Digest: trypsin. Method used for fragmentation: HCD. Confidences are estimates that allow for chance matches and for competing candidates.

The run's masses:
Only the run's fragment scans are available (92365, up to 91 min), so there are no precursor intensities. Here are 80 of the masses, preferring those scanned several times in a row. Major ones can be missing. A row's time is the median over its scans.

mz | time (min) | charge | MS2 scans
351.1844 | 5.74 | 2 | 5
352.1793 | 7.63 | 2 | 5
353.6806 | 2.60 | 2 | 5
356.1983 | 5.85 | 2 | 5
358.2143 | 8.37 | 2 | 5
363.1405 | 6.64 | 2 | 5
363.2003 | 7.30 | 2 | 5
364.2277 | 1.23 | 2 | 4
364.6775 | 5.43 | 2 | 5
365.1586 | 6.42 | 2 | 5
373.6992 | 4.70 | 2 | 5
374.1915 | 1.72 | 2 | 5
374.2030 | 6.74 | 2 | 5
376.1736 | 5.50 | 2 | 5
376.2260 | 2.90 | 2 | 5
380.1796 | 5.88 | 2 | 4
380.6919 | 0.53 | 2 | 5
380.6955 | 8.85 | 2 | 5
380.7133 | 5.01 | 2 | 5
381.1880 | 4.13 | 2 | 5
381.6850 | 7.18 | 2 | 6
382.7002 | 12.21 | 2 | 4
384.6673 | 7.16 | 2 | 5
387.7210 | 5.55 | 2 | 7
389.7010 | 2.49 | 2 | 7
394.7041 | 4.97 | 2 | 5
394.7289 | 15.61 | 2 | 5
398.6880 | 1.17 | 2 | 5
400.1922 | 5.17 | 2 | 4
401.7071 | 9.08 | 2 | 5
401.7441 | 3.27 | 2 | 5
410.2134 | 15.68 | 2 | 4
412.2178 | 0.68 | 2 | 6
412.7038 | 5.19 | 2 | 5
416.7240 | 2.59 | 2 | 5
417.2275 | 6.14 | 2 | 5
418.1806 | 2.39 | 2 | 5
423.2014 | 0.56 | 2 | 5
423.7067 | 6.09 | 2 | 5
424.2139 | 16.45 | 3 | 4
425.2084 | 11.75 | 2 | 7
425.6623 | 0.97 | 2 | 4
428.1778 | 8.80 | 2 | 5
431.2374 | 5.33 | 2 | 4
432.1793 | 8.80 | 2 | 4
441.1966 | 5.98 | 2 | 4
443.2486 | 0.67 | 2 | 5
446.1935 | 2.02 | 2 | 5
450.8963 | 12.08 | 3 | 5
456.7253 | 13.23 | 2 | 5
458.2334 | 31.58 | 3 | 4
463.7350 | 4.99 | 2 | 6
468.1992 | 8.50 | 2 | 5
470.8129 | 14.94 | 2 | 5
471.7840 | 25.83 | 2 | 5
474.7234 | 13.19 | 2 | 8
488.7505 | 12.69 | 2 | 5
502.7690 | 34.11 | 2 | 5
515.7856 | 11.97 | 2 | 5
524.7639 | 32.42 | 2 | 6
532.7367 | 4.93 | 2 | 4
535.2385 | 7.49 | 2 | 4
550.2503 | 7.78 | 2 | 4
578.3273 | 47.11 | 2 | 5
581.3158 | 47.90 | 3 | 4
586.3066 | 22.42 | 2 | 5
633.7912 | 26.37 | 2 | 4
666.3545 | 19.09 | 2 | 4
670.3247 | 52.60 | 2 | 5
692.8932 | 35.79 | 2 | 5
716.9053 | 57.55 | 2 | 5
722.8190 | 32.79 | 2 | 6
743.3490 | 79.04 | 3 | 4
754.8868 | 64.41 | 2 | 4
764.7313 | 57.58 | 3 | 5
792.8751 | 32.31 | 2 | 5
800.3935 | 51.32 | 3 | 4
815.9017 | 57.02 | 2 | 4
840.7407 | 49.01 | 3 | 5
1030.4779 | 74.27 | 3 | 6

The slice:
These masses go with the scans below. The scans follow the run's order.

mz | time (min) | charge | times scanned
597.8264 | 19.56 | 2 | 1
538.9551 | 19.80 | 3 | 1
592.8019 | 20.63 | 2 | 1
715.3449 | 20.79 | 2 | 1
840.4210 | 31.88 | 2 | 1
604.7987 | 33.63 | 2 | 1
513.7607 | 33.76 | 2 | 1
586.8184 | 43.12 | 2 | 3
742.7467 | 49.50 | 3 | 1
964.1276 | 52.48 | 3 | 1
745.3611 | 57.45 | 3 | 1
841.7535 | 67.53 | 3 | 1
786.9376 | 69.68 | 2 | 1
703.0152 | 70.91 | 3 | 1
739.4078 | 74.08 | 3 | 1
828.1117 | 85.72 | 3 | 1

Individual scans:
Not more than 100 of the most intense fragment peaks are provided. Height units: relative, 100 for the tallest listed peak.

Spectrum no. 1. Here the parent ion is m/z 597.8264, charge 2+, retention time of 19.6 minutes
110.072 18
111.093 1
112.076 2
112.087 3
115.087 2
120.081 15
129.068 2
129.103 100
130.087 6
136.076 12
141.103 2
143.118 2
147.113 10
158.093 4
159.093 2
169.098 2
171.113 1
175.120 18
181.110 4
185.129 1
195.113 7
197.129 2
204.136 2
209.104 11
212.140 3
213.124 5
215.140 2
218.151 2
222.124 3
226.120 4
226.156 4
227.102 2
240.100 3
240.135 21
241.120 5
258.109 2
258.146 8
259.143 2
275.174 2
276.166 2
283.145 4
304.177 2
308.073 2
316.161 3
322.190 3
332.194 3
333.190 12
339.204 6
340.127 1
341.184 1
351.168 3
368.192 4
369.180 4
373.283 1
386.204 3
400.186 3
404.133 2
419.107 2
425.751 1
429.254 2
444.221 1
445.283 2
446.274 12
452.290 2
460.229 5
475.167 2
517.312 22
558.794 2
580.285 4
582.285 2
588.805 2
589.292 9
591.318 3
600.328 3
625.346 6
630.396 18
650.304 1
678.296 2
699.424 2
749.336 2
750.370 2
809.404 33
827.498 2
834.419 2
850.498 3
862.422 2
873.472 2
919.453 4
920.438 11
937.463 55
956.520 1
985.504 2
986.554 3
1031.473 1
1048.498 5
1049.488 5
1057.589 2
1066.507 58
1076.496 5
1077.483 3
Ions assigned:
110.072: imm(H)
129.103: y1-H2O+
130.087: y1-NH3+
147.113: y1+
181.110: a2+
209.104: b2+
258.146: y2-NH3+
275.174: y2+
304.177: b3-H2O+
322.190: b3+
332.194: y3+
445.283: y4+
750.370: b7+
873.472: y8+
986.554: y9+
1057.589: y10+
Best candidate: HAIIEGEIGQK (prob. 90%)

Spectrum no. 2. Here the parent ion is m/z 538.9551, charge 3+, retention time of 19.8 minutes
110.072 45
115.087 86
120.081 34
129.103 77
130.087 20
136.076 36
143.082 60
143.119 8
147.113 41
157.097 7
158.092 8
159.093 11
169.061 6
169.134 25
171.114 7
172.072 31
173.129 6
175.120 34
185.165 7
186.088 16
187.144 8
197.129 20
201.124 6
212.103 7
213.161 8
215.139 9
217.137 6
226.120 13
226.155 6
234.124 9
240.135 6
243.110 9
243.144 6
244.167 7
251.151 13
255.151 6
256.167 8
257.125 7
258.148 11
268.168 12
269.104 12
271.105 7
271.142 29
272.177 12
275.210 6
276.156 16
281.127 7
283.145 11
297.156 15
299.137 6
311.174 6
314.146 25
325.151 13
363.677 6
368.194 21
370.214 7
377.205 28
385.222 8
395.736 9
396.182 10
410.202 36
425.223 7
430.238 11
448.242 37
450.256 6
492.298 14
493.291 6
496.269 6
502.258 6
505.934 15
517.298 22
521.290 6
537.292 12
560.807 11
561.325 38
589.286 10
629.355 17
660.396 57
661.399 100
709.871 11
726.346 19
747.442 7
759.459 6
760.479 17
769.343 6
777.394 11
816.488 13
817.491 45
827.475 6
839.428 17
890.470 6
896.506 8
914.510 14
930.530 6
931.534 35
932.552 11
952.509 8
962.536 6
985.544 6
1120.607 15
Ions assigned:
110.072: imm(H)
136.076: imm(Y)
158.092: y1-NH3+
169.134: a2+
175.120: y1+
197.129: b2+
363.677: y5++
505.934: y13+++
560.807: y9++
589.286: y4+
709.871: y12++
726.346: y5+
839.428: y6+
952.509: y7+
1120.607: y9+
Best candidate: VPPSNPAILHNYHR (prob. 99%)

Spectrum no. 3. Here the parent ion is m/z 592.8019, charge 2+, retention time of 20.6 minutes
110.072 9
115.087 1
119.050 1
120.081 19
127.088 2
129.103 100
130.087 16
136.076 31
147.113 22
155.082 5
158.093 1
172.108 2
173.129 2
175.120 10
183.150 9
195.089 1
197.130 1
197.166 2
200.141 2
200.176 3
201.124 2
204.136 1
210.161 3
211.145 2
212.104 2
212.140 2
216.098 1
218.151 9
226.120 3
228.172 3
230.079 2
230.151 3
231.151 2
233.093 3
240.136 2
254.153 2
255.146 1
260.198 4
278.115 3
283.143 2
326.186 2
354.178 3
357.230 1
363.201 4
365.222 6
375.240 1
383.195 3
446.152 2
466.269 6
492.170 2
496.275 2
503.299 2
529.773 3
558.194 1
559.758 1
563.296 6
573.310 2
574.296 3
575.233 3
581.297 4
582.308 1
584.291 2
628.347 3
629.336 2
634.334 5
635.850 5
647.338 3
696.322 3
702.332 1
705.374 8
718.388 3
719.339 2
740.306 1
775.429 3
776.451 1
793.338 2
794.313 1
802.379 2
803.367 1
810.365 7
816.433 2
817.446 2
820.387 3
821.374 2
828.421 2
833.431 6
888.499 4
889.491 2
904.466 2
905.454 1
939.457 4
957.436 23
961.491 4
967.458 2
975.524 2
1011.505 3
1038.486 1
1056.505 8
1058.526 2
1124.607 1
Ions assigned:
120.081: imm(F)
129.103: y1-H2O+
130.087: y1-NH3+
147.113: y1+
200.141: y2-H2O+
200.176: a2+
201.124: y2-NH3+
210.161: b2-H2O+
211.145: b2-NH3+
218.151: y2+
228.172: b2+
357.230: b3-H2O+
365.222: y3+
375.240: b3+
446.152: int. NDDT
466.269: y4+
581.297: y5+
584.291: p-NH3++
696.322: y6+
719.339: b6+
793.338: y7-NH3+
802.379: b7-H2O+
803.367: b7-NH3+
810.365: y7+
820.387: b7+
939.457: a8+
957.436: y8+
967.458: b8+
1038.486: b9+
1056.505: y9+
Best candidate: KVFNDDTFAK (prob. 99%)

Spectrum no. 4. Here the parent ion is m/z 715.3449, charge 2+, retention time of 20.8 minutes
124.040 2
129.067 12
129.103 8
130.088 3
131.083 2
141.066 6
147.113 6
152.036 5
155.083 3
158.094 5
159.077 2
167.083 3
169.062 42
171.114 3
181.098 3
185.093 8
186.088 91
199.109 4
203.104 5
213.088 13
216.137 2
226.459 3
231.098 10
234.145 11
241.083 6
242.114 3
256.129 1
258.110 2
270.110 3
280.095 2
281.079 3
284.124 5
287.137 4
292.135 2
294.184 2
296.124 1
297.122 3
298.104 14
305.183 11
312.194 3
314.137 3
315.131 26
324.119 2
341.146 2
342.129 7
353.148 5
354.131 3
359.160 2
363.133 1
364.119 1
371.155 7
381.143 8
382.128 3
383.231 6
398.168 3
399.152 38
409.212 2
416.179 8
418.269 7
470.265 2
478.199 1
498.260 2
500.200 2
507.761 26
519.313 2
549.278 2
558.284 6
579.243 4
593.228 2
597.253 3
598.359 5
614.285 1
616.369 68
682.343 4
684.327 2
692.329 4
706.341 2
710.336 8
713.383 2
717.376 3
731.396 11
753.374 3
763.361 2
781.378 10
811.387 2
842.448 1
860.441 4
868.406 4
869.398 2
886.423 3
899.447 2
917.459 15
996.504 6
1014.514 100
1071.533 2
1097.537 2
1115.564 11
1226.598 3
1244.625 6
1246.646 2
Ions assigned:
129.103: y1-H2O+
130.088: y1-NH3+
131.083: int. AS-CO
141.066: int. AS-H2O
147.113: y1+
155.083: int. PG
158.094: a2+
159.077: int. AS
169.062: b2-NH3+
171.114: int. TP-CO
181.098: int. TP-H2O
185.093: int. DP-CO
186.088: b2+
199.109: int. TP
203.104: int. ET-CO
213.088: int. DP
216.137: y2-H2O+
231.098: int. ET
234.145: y2+
256.129: int. TPG
258.110: int. QE
284.124: int. PGE
287.137: a3+
294.184: int. PTL-H2O
296.124: int. DPT-H2O
297.122: b3-H2O+
298.104: b3-NH3+
305.183: y3+
312.194: int. PTL
314.137: int. DPT
315.131: b3+
324.119: int. EDP-H2O
341.146: int. QET-H2O
342.129: int. EDP
359.160: int. QET
383.231: int. PTLA
398.168: b4-H2O+
399.152: b4-NH3+
416.179: b4+
418.269: y4+
470.265: int. PTLAS
507.761: y10++
519.313: y5+
549.278: y11-H2O++
558.284: y11++
597.253: int. PGEDPT
598.359: y6-H2O+
616.369: y6+
706.341: p-H2O++
713.383: y7-H2O+
731.396: y7+
860.441: y8+
899.447: y9-H2O+
917.459: y9+
996.504: y10-H2O+
1014.514: y10+
1115.564: y11+
1226.598: y12-H2O+
Best candidate: GQETPGEDPTLASK (prob. 99%)

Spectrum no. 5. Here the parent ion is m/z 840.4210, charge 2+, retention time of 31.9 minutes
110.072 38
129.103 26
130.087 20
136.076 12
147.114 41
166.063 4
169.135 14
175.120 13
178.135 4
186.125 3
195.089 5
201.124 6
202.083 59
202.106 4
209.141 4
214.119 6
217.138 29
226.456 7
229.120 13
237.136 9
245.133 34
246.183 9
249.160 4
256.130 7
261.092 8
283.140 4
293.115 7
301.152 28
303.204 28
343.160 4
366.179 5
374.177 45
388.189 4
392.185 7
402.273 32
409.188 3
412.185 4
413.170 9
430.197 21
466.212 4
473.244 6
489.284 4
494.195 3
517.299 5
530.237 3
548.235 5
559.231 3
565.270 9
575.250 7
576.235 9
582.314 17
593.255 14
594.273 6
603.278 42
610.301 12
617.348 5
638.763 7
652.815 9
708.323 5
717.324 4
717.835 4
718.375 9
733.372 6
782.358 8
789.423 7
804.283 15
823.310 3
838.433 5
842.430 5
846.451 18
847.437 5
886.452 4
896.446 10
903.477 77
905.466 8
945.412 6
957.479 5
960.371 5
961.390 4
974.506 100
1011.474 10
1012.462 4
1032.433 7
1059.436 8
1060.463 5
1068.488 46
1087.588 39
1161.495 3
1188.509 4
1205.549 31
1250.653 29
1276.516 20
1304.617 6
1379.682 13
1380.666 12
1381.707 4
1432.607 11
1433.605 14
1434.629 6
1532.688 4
Ions assigned:
136.076: imm(Y)
175.120: y1+
202.083: b2+
283.140: b3-H2O+
301.152: b3+
343.160: int. NVE
392.185: int. VEY
412.185: b4-H2O+
413.170: b4-NH3+
430.197: b4+
489.284: y4+
575.250: b5-H2O+
576.235: b5-NH3+
593.255: b5+
617.348: y5+
718.375: y6+
789.423: y7+
846.451: y8+
886.452: y9-NH3+
903.477: y9+
957.479: y10-NH3+
974.506: y10+
1087.588: y11+
1250.653: y12+
1379.682: y13+
Best candidate: SNVEYIAGGATQNSIR (prob. 99%)
Probable co-eluting peptide: LMEVHGDYSEDVGVK [z=2] - y1+ 147.114, b2+ 245.133, y2+ 246.183, y3+ 303.204, b3+ 374.177, y4+ 402.273, b4+ 473.244, y5+ 517.299, b5+ 610.301, y7+ 733.372, b7+ 782.358, y8+ 896.446, b8+ 945.412, y9+ 1011.474, y10+ 1068.488, b10+ 1161.495, y11+ 1205.549, b11+ 1276.516, y12+ 1304.617, b13+ 1432.607

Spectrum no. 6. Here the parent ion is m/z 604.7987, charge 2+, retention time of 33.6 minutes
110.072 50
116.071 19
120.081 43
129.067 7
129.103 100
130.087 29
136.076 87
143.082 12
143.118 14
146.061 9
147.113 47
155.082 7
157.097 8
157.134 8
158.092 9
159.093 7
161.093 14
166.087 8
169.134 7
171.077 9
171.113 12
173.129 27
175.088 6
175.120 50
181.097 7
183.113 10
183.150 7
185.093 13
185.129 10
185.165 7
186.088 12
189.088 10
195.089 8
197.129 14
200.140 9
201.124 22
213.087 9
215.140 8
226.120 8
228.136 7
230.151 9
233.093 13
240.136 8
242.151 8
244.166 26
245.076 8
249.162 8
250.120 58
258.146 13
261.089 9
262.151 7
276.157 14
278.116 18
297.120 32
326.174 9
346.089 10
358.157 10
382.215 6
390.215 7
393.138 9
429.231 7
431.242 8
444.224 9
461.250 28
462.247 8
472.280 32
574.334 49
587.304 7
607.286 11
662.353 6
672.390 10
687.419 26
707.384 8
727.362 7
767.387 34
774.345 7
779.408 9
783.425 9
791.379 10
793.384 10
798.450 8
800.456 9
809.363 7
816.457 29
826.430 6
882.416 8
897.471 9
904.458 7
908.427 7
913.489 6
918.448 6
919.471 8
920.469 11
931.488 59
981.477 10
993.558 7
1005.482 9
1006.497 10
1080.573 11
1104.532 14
Ions assigned:
136.076: imm(Y)
158.092: y1-NH3+
175.120: y1+
250.120: a2+
261.089: b2-NH3+
262.151: y2+
278.116: b2+
390.215: y3+
393.138: b3+
444.224: y4-NH3+
461.250: y4+
574.334: y5+
687.419: y6+
798.450: y7-H2O+
816.457: y7+
913.489: y8-H2O+
931.488: y8+
Best candidate: NYDEILAQSR (prob. 99%)

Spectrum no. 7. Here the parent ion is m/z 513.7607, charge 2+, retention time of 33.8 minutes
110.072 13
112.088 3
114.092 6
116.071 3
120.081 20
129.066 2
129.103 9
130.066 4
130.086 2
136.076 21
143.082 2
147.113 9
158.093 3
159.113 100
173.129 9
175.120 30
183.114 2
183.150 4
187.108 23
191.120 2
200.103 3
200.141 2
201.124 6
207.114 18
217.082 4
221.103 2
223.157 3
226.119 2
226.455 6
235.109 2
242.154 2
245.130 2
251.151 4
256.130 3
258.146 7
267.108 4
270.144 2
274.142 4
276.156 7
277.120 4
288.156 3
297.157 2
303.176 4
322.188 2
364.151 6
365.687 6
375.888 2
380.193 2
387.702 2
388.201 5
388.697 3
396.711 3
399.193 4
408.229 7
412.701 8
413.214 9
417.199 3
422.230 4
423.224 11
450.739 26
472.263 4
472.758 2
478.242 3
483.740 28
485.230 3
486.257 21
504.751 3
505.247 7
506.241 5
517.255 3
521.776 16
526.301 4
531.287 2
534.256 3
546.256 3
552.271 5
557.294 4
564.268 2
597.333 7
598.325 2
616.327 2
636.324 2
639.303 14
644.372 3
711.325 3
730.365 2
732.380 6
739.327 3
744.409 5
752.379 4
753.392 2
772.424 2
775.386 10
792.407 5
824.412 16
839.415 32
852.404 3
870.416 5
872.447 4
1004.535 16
Ions assigned:
120.081: imm(F)
129.103: y1-H2O+
130.086: y1-NH3+
147.113: y1+
159.113: a2+
187.108: b2+
256.130: b3-H2O+
258.146: y2-H2O+
270.144: int. SLS-H2O
274.142: b3+
276.156: y2+
288.156: int. SLS
364.151: int. SEF
417.199: int. SLSE
423.224: y3+
504.751: p-NH3++
534.256: y4-H2O+
552.271: y4+
639.303: y5+
752.379: y6+
839.415: y7+
Best candidate: SVSLSEFEK selected as M+1 (prob. 99%)

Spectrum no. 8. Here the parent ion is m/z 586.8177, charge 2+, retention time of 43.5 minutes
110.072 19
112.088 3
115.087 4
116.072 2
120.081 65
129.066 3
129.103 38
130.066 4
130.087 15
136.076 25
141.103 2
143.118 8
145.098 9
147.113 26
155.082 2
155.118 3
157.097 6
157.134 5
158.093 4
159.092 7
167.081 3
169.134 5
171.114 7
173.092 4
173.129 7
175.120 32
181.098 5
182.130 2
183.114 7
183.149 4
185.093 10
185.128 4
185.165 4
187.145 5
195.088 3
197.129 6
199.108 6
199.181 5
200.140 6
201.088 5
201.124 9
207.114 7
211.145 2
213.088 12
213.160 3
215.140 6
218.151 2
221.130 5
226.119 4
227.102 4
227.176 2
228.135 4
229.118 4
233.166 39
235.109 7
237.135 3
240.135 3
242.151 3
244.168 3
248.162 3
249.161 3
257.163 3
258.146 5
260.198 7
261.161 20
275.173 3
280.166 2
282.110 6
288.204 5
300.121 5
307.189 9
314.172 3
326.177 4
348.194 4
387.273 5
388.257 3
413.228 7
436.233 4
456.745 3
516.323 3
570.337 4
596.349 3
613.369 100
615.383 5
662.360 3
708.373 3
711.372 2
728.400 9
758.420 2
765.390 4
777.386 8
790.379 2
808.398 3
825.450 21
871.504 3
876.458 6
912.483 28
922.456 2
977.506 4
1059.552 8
Ions assigned:
112.088: imm(R-NH3)
120.081: imm(F)
157.097: int. SP-CO
158.093: y1-NH3+
167.081: int. SP-H2O
175.120: y1+
185.093: int. SP
185.165: int. VI-CO
199.108: int. PE-CO
201.124: int. EV-CO
207.114: int. FS-CO
213.088: int. PD
213.160: int. VI
227.102: int. PE
229.118: int. EV
233.166: a2+
235.109: int. FS
261.161: b2+
282.110: int. SPD-H2O
288.204: y2+
300.121: int. SPD
307.189: y5++
348.194: b3+
387.273: y3+
413.228: y7++
456.745: y8++
596.349: y5-NH3+
613.369: y5+
711.372: y6-NH3+
728.400: y6+
825.450: y7+
912.483: y8+
1059.552: y9+
Best candidate: IFSPDPEVIR (prob. 99%)

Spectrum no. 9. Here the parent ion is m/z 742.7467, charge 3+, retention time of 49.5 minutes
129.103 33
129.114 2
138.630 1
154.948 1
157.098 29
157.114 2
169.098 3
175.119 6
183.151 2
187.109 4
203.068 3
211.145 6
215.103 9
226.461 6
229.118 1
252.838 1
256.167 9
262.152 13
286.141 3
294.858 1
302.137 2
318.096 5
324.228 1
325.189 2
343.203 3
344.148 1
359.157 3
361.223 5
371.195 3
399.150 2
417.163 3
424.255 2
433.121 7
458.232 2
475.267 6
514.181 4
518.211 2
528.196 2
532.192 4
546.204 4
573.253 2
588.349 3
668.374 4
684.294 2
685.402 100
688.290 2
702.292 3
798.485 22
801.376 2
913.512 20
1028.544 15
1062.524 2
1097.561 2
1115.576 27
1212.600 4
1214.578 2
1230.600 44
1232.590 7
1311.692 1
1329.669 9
Ions assigned: no assignments
Best candidate: no reliable match

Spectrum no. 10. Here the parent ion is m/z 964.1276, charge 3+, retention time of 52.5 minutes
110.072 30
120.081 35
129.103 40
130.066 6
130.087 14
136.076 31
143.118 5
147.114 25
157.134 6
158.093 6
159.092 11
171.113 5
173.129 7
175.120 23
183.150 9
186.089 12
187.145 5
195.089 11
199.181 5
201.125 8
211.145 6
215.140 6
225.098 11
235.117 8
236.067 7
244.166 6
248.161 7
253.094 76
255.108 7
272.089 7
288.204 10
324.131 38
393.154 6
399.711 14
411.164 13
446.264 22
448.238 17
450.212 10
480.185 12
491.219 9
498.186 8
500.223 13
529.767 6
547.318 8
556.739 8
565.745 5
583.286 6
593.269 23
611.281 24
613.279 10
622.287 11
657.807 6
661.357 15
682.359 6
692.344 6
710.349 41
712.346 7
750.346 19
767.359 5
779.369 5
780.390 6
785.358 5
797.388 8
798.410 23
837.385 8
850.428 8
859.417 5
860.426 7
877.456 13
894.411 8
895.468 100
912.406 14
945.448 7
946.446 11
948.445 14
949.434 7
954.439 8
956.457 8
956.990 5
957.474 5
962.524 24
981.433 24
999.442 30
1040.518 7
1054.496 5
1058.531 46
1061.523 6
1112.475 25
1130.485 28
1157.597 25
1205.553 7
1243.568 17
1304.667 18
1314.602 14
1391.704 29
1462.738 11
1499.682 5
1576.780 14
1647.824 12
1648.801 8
Ions assigned:
110.072: imm(H)
120.081: imm(F)
129.103: y1-H2O+
130.087: y1-NH3+
136.076: imm(Y)
147.114: y1+
158.093: int. AN-CO
173.129: int. SL-CO
186.089: int. AN
201.125: int. SL
225.098: a2+
248.161: y2+
253.094: b2+
324.131: b3+
393.154: b4-H2O+
399.711: y7++
411.164: b4+
446.264: y4+
448.238: y8++
450.212: int. PHNT
480.185: b5-H2O+
491.219: b10-H2O++
500.223: b10++
529.767: y9++
556.739: b11-H2O++
565.745: b11++
583.286: a6+
593.269: b6-H2O+
611.281: b6+
613.279: b12-H2O++
622.287: b12++
657.807: b13++
661.357: y6+
682.359: a7+
692.344: b7-H2O+
710.349: b7+
750.346: b15++
779.369: b8-H2O+
797.388: b8+
798.410: y7+
877.456: y8-H2O+
895.468: y8+
912.406: b9+
981.433: b10-H2O+
999.442: b10+
1040.518: y9-H2O+
1058.531: y9+
1112.475: b11-H2O+
1130.485: b11+
1157.597: y10+
1243.568: b12+
1304.667: y11+
1314.602: b13+
1391.704: y12+
1462.738: y13+
1499.682: b15+
1576.780: y14+
1647.824: y15+
Best candidate: DHASSLVSDSMLANASFVYPHNTPTTK (prob. 99%)

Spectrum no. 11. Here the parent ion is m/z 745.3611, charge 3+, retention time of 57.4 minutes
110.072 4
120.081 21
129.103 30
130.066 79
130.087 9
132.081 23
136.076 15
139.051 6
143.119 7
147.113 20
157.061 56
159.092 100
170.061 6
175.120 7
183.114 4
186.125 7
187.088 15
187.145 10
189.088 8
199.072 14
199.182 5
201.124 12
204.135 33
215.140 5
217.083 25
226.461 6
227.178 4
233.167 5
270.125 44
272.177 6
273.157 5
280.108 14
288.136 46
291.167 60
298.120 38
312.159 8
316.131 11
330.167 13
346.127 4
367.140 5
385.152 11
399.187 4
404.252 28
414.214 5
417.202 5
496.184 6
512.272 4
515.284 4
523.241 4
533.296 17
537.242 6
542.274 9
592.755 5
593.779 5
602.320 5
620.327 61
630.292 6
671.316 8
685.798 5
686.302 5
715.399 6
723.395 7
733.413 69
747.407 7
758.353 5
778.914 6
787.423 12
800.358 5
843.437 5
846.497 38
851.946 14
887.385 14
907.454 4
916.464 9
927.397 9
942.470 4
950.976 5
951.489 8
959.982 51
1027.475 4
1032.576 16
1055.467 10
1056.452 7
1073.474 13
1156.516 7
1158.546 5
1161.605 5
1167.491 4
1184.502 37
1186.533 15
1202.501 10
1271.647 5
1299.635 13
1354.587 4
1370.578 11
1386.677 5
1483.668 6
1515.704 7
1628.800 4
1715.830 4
Ions assigned:
129.103: y1-H2O+
130.087: y1-NH3+
147.113: y1+
159.092: imm(W)
183.114: int. LS-H2O
186.125: y2-H2O+
189.088: int. SE-CO
199.072: int. SE-H2O
199.182: int. LL-CO
201.124: int. LS
204.135: y2+
217.083: int. SE
227.178: int. LL
273.157: y3-H2O+
288.136: a2+
291.167: y3+
298.120: b2-H2O+
312.159: int. LSE-H2O
316.131: b2+
330.167: int. LSE
346.127: int. SEE
385.152: b3-H2O+
404.252: y4+
414.214: int. EQR
417.202: int. SELS
515.284: y5-H2O+
533.296: y5+
537.242: b8++
542.274: int. EQRQ
592.755: b9-H2O++
602.320: y6-H2O+
620.327: y6+
685.798: b10-H2O++
686.302: b10-H2O++ iso1
715.399: y7-H2O+
723.395: y12++
733.413: y7+
778.914: y13-NH3++
787.423: y13++
843.437: y14-NH3++
846.497: y8+
851.946: y14++
907.454: y15-H2O++
916.464: y15++
927.397: b7-H2O+
950.976: y16-H2O++
959.982: y16++
1032.576: y9+
1055.467: b8-H2O+
1056.452: b8-NH3+
1073.474: b8+
1184.502: b9-H2O+
1202.501: b9+
1370.578: b10-H2O+
1483.668: b11-H2O+
Best candidate: EWSEEQRQEWLLSELSGK (prob. 99%)

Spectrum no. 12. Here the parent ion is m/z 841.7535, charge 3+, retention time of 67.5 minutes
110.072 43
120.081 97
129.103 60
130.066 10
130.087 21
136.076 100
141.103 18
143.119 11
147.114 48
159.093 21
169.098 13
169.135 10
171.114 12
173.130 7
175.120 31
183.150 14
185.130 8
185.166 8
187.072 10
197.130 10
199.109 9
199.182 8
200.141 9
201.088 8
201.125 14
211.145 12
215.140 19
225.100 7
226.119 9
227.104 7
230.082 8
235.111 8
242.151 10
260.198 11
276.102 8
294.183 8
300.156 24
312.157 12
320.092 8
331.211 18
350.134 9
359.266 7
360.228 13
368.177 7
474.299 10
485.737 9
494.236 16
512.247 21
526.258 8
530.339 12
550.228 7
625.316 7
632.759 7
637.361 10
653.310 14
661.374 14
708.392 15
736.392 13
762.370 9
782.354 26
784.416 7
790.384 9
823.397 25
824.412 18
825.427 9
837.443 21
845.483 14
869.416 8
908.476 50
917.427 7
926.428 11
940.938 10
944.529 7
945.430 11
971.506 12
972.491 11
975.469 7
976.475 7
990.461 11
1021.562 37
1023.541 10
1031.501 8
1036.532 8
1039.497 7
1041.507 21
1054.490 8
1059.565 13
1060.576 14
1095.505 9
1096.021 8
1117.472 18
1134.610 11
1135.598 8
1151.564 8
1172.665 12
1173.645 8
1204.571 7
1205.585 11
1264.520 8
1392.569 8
Ions assigned:
110.072: imm(H)
120.081: imm(F)
129.103: y1-H2O+
130.087: y1-NH3+
136.076: imm(Y)
147.114: y1+
225.100: b2+
312.157: int. PVD
360.228: y3+
485.737: b9++
494.236: b5-H2O+
512.247: b5+
530.339: y5+
823.397: b8+
845.483: y8+
940.938: b17++
944.529: y9+
1041.507: b10+
1059.565: y10+
1060.576: y10+ iso1
1172.665: y11+
1204.571: b11+
Best candidate: HSTSVPVDFAYM[+15.9949]LDVDSLGINVK (prob. 99%)

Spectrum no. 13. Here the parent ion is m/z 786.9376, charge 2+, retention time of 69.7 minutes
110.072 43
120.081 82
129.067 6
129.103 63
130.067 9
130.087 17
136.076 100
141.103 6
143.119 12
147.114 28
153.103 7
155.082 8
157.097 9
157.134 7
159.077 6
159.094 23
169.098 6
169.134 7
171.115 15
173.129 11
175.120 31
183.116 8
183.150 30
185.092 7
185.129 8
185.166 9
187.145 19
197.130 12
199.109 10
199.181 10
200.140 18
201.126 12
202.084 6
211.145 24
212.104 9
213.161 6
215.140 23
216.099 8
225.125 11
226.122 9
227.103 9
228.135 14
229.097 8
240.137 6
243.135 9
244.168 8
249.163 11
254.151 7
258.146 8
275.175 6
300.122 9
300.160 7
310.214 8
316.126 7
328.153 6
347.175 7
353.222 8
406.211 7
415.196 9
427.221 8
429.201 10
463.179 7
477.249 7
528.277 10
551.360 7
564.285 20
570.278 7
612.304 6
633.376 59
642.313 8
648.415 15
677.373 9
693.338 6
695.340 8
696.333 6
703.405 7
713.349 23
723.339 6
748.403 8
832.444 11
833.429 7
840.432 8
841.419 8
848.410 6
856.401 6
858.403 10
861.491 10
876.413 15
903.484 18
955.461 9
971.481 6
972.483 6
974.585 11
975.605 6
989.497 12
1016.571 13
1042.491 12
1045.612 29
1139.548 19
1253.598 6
Ions assigned:
120.081: imm(F)
169.098: b2-H2O+
175.120: y1+
415.196: b4+
528.277: b5+
633.376: y5+
748.403: y6+
861.491: y7+
1045.612: y9+
Best candidate: VSNNIALLDPFTLR (prob. 99%)
Probable co-eluting peptide: TPTEVNAYLINPSDYISAMQK [z=3] - y1+ 147.114, b2+ 199.109, y2+ 275.175, b3+ 300.160, b4+ 429.201, y4+ 477.249, y5+ 564.285, b6+ 642.313, y6+ 677.373, b7+ 713.349, y7+ 840.432, b8+ 876.413, y8+ 955.461, b9+ 989.497, y9+ 1042.491, y10+ 1139.548, y11+ 1253.598

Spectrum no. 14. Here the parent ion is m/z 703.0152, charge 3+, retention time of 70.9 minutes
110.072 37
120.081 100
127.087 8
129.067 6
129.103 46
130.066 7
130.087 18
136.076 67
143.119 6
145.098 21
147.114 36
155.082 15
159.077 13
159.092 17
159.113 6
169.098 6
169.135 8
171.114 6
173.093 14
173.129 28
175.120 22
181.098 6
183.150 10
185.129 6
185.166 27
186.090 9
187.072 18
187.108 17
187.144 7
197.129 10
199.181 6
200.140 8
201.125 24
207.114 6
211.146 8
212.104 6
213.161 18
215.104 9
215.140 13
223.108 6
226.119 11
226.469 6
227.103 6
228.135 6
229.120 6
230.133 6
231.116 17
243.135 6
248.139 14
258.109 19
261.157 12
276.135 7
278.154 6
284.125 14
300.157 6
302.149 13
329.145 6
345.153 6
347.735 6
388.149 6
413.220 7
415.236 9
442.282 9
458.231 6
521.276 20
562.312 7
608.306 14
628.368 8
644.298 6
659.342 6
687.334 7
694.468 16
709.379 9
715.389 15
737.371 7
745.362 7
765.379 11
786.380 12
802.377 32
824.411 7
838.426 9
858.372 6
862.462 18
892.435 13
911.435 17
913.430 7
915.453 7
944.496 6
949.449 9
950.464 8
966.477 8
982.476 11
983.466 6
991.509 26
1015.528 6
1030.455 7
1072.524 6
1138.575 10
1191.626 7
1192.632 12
Ions assigned:
110.072: imm(H)
120.081: imm(F)
129.103: y1-H2O+
130.087: y1-NH3+
136.076: imm(Y)
147.114: y1+
248.139: a2+
258.109: int. ADA
261.157: y2+
276.135: b2+
300.157: int. IAD
329.145: int. ADAA
345.153: b3-H2O+
521.276: y4+
608.306: y5+
745.362: y6+
786.380: b8-H2O+
892.435: y7+
915.453: y16++
949.449: b9-H2O+
991.509: y8+
1138.575: y9+
Best candidate: QFSIADAAYFVFHSPYNK selected as M+2 (prob. 90%)

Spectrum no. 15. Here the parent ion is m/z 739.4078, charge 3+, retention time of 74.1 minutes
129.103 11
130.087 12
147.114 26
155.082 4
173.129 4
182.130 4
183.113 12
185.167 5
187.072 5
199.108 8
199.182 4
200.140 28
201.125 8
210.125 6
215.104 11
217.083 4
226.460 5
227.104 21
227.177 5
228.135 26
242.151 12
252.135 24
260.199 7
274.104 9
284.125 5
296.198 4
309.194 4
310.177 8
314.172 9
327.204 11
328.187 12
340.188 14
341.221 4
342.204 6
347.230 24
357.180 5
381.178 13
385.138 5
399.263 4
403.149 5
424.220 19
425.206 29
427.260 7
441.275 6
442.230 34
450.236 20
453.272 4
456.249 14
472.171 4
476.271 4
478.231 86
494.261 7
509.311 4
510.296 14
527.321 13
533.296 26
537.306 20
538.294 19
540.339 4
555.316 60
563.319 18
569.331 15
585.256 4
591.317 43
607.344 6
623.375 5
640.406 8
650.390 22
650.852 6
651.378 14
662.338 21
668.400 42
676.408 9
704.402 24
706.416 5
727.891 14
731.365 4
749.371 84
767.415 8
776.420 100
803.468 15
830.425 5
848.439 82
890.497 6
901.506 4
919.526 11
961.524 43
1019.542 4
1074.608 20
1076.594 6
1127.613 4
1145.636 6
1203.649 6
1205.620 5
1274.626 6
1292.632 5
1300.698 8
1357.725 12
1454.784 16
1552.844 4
Ions assigned:
129.103: y1-H2O+
130.087: y1-NH3+
147.114: y1+
183.113: a2+
252.135: int. PPG
260.199: y2+
274.104: int. SEG
284.125: int. GPE
296.198: a3+
328.187: int. VID
340.188: int. PEL
342.204: int. IDI
347.230: y3+
381.178: int. PGPE
403.149: int. SEGE
441.275: int. VIDI
453.272: int. PELL
476.271: y4+
478.231: int. PPGPE
494.261: int. PGPEL
533.296: y5+
591.317: int. PPGPEL
607.344: int. PGPELL
650.852: y12++
662.338: y6+
727.891: y14++
731.365: y7-H2O+
749.371: y7+
767.415: y15-H2O++
776.420: y15++
830.425: y8-H2O+
848.439: y8+
961.524: y9+
1074.608: y10+
1203.649: y11+
1300.698: y12+
1357.725: y13+
1454.784: y14+
Best candidate: [-17.0265]-QVIDIIPPGPELLVSEGESIK (prob. 99%)

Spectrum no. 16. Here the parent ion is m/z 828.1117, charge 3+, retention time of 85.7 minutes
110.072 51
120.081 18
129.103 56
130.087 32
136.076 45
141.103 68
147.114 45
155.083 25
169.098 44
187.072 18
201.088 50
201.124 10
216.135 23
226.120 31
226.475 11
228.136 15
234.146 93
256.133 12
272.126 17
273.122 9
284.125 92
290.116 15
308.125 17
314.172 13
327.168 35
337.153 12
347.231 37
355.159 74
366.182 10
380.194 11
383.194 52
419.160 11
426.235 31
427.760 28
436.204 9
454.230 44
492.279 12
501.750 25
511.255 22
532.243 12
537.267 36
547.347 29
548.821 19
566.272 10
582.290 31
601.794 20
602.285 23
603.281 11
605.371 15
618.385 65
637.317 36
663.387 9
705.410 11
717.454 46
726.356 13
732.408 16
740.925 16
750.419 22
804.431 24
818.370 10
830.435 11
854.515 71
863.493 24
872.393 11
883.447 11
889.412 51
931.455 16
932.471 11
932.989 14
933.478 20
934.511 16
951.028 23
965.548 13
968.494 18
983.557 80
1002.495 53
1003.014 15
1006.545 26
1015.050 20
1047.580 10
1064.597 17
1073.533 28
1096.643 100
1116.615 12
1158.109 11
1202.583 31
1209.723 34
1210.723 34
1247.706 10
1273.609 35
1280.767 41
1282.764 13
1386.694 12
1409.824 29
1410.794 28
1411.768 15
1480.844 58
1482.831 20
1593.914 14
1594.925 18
Ions assigned:
110.072: imm(H)
129.103: y1-H2O+
130.087: y1-NH3+
136.076: imm(Y)
141.103: a2+
147.114: y1+
169.098: b2+
187.072: int. GE
201.088: int. AE
201.124: int. SL
216.135: y2-H2O+
226.120: b3+
228.136: int. VQ
234.146: y2+
272.126: int. AEA
273.122: int. QGS
290.116: int. GSY-H2O
308.125: int. GSY
314.172: int. IAE
327.168: a4+
337.153: b4-H2O+
347.231: y3+
355.159: b4+
366.182: int. EHV
380.194: int. IEH
426.235: a5+
427.760: y8++
454.230: b5+
492.279: y9++
547.347: y5+
548.821: y10++
582.290: b6+
605.371: y11++
618.385: y6+
705.410: y13++
717.454: y7+
732.408: y14-NH3++
740.925: y14++
854.515: y8+
872.393: b9-NH3+
883.447: b17++
889.412: b9+
932.989: b18++
951.028: y18++
965.548: y9-H2O+
968.494: b19++
983.557: y9+
1002.495: b10+
1003.014: b20-H2O++
1006.545: y19-NH3++
1015.050: y19++
1064.597: y20++
1073.533: b11+
1096.643: y10+
1202.583: b12+
1209.723: y11+
1210.723: y11+ iso1
1273.609: b13+
1280.767: y12+
1386.694: b14+
1409.824: y13+
1480.844: y14+
1593.914: y15+
1594.925: y15+ iso1
Best candidate: PAGEVQGSYIAEAIIEHVASLLSK (prob. 65%); APGEVQGSYIAEAIIEHVASLLSK (prob. 10%)

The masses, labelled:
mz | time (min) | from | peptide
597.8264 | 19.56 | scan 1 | HAIIEGEIGQK
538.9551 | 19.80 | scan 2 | VPPSNPAILHNYHR
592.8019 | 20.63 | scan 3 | KVFNDDTFAK
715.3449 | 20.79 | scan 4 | GQETPGEDPTLASK
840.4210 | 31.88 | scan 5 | SNVEYIAGGATQNSIR
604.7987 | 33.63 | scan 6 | NYDEILAQSR
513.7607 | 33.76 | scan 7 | SVSLSEFEK selected as M+1
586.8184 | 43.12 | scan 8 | IFSPDPEVIR
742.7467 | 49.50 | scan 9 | unknown
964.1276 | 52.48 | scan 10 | DHASSLVSDSMLANASFVYPHNTPTTK
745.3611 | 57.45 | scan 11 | EWSEEQRQEWLLSELSGK
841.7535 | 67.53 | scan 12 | HSTSVPVDFAYM[+15.9949]LDVDSLGINVK
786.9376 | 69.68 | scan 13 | VSNNIALLDPFTLR
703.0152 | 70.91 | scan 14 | QFSIADAAYFVFHSPYNK selected as M+2
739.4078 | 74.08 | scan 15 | [-17.0265]-QVIDIIPPGPELLVSEGESIK
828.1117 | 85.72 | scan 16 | PAGEVQGSYIAEAIIEHVASLLSK (uncertain)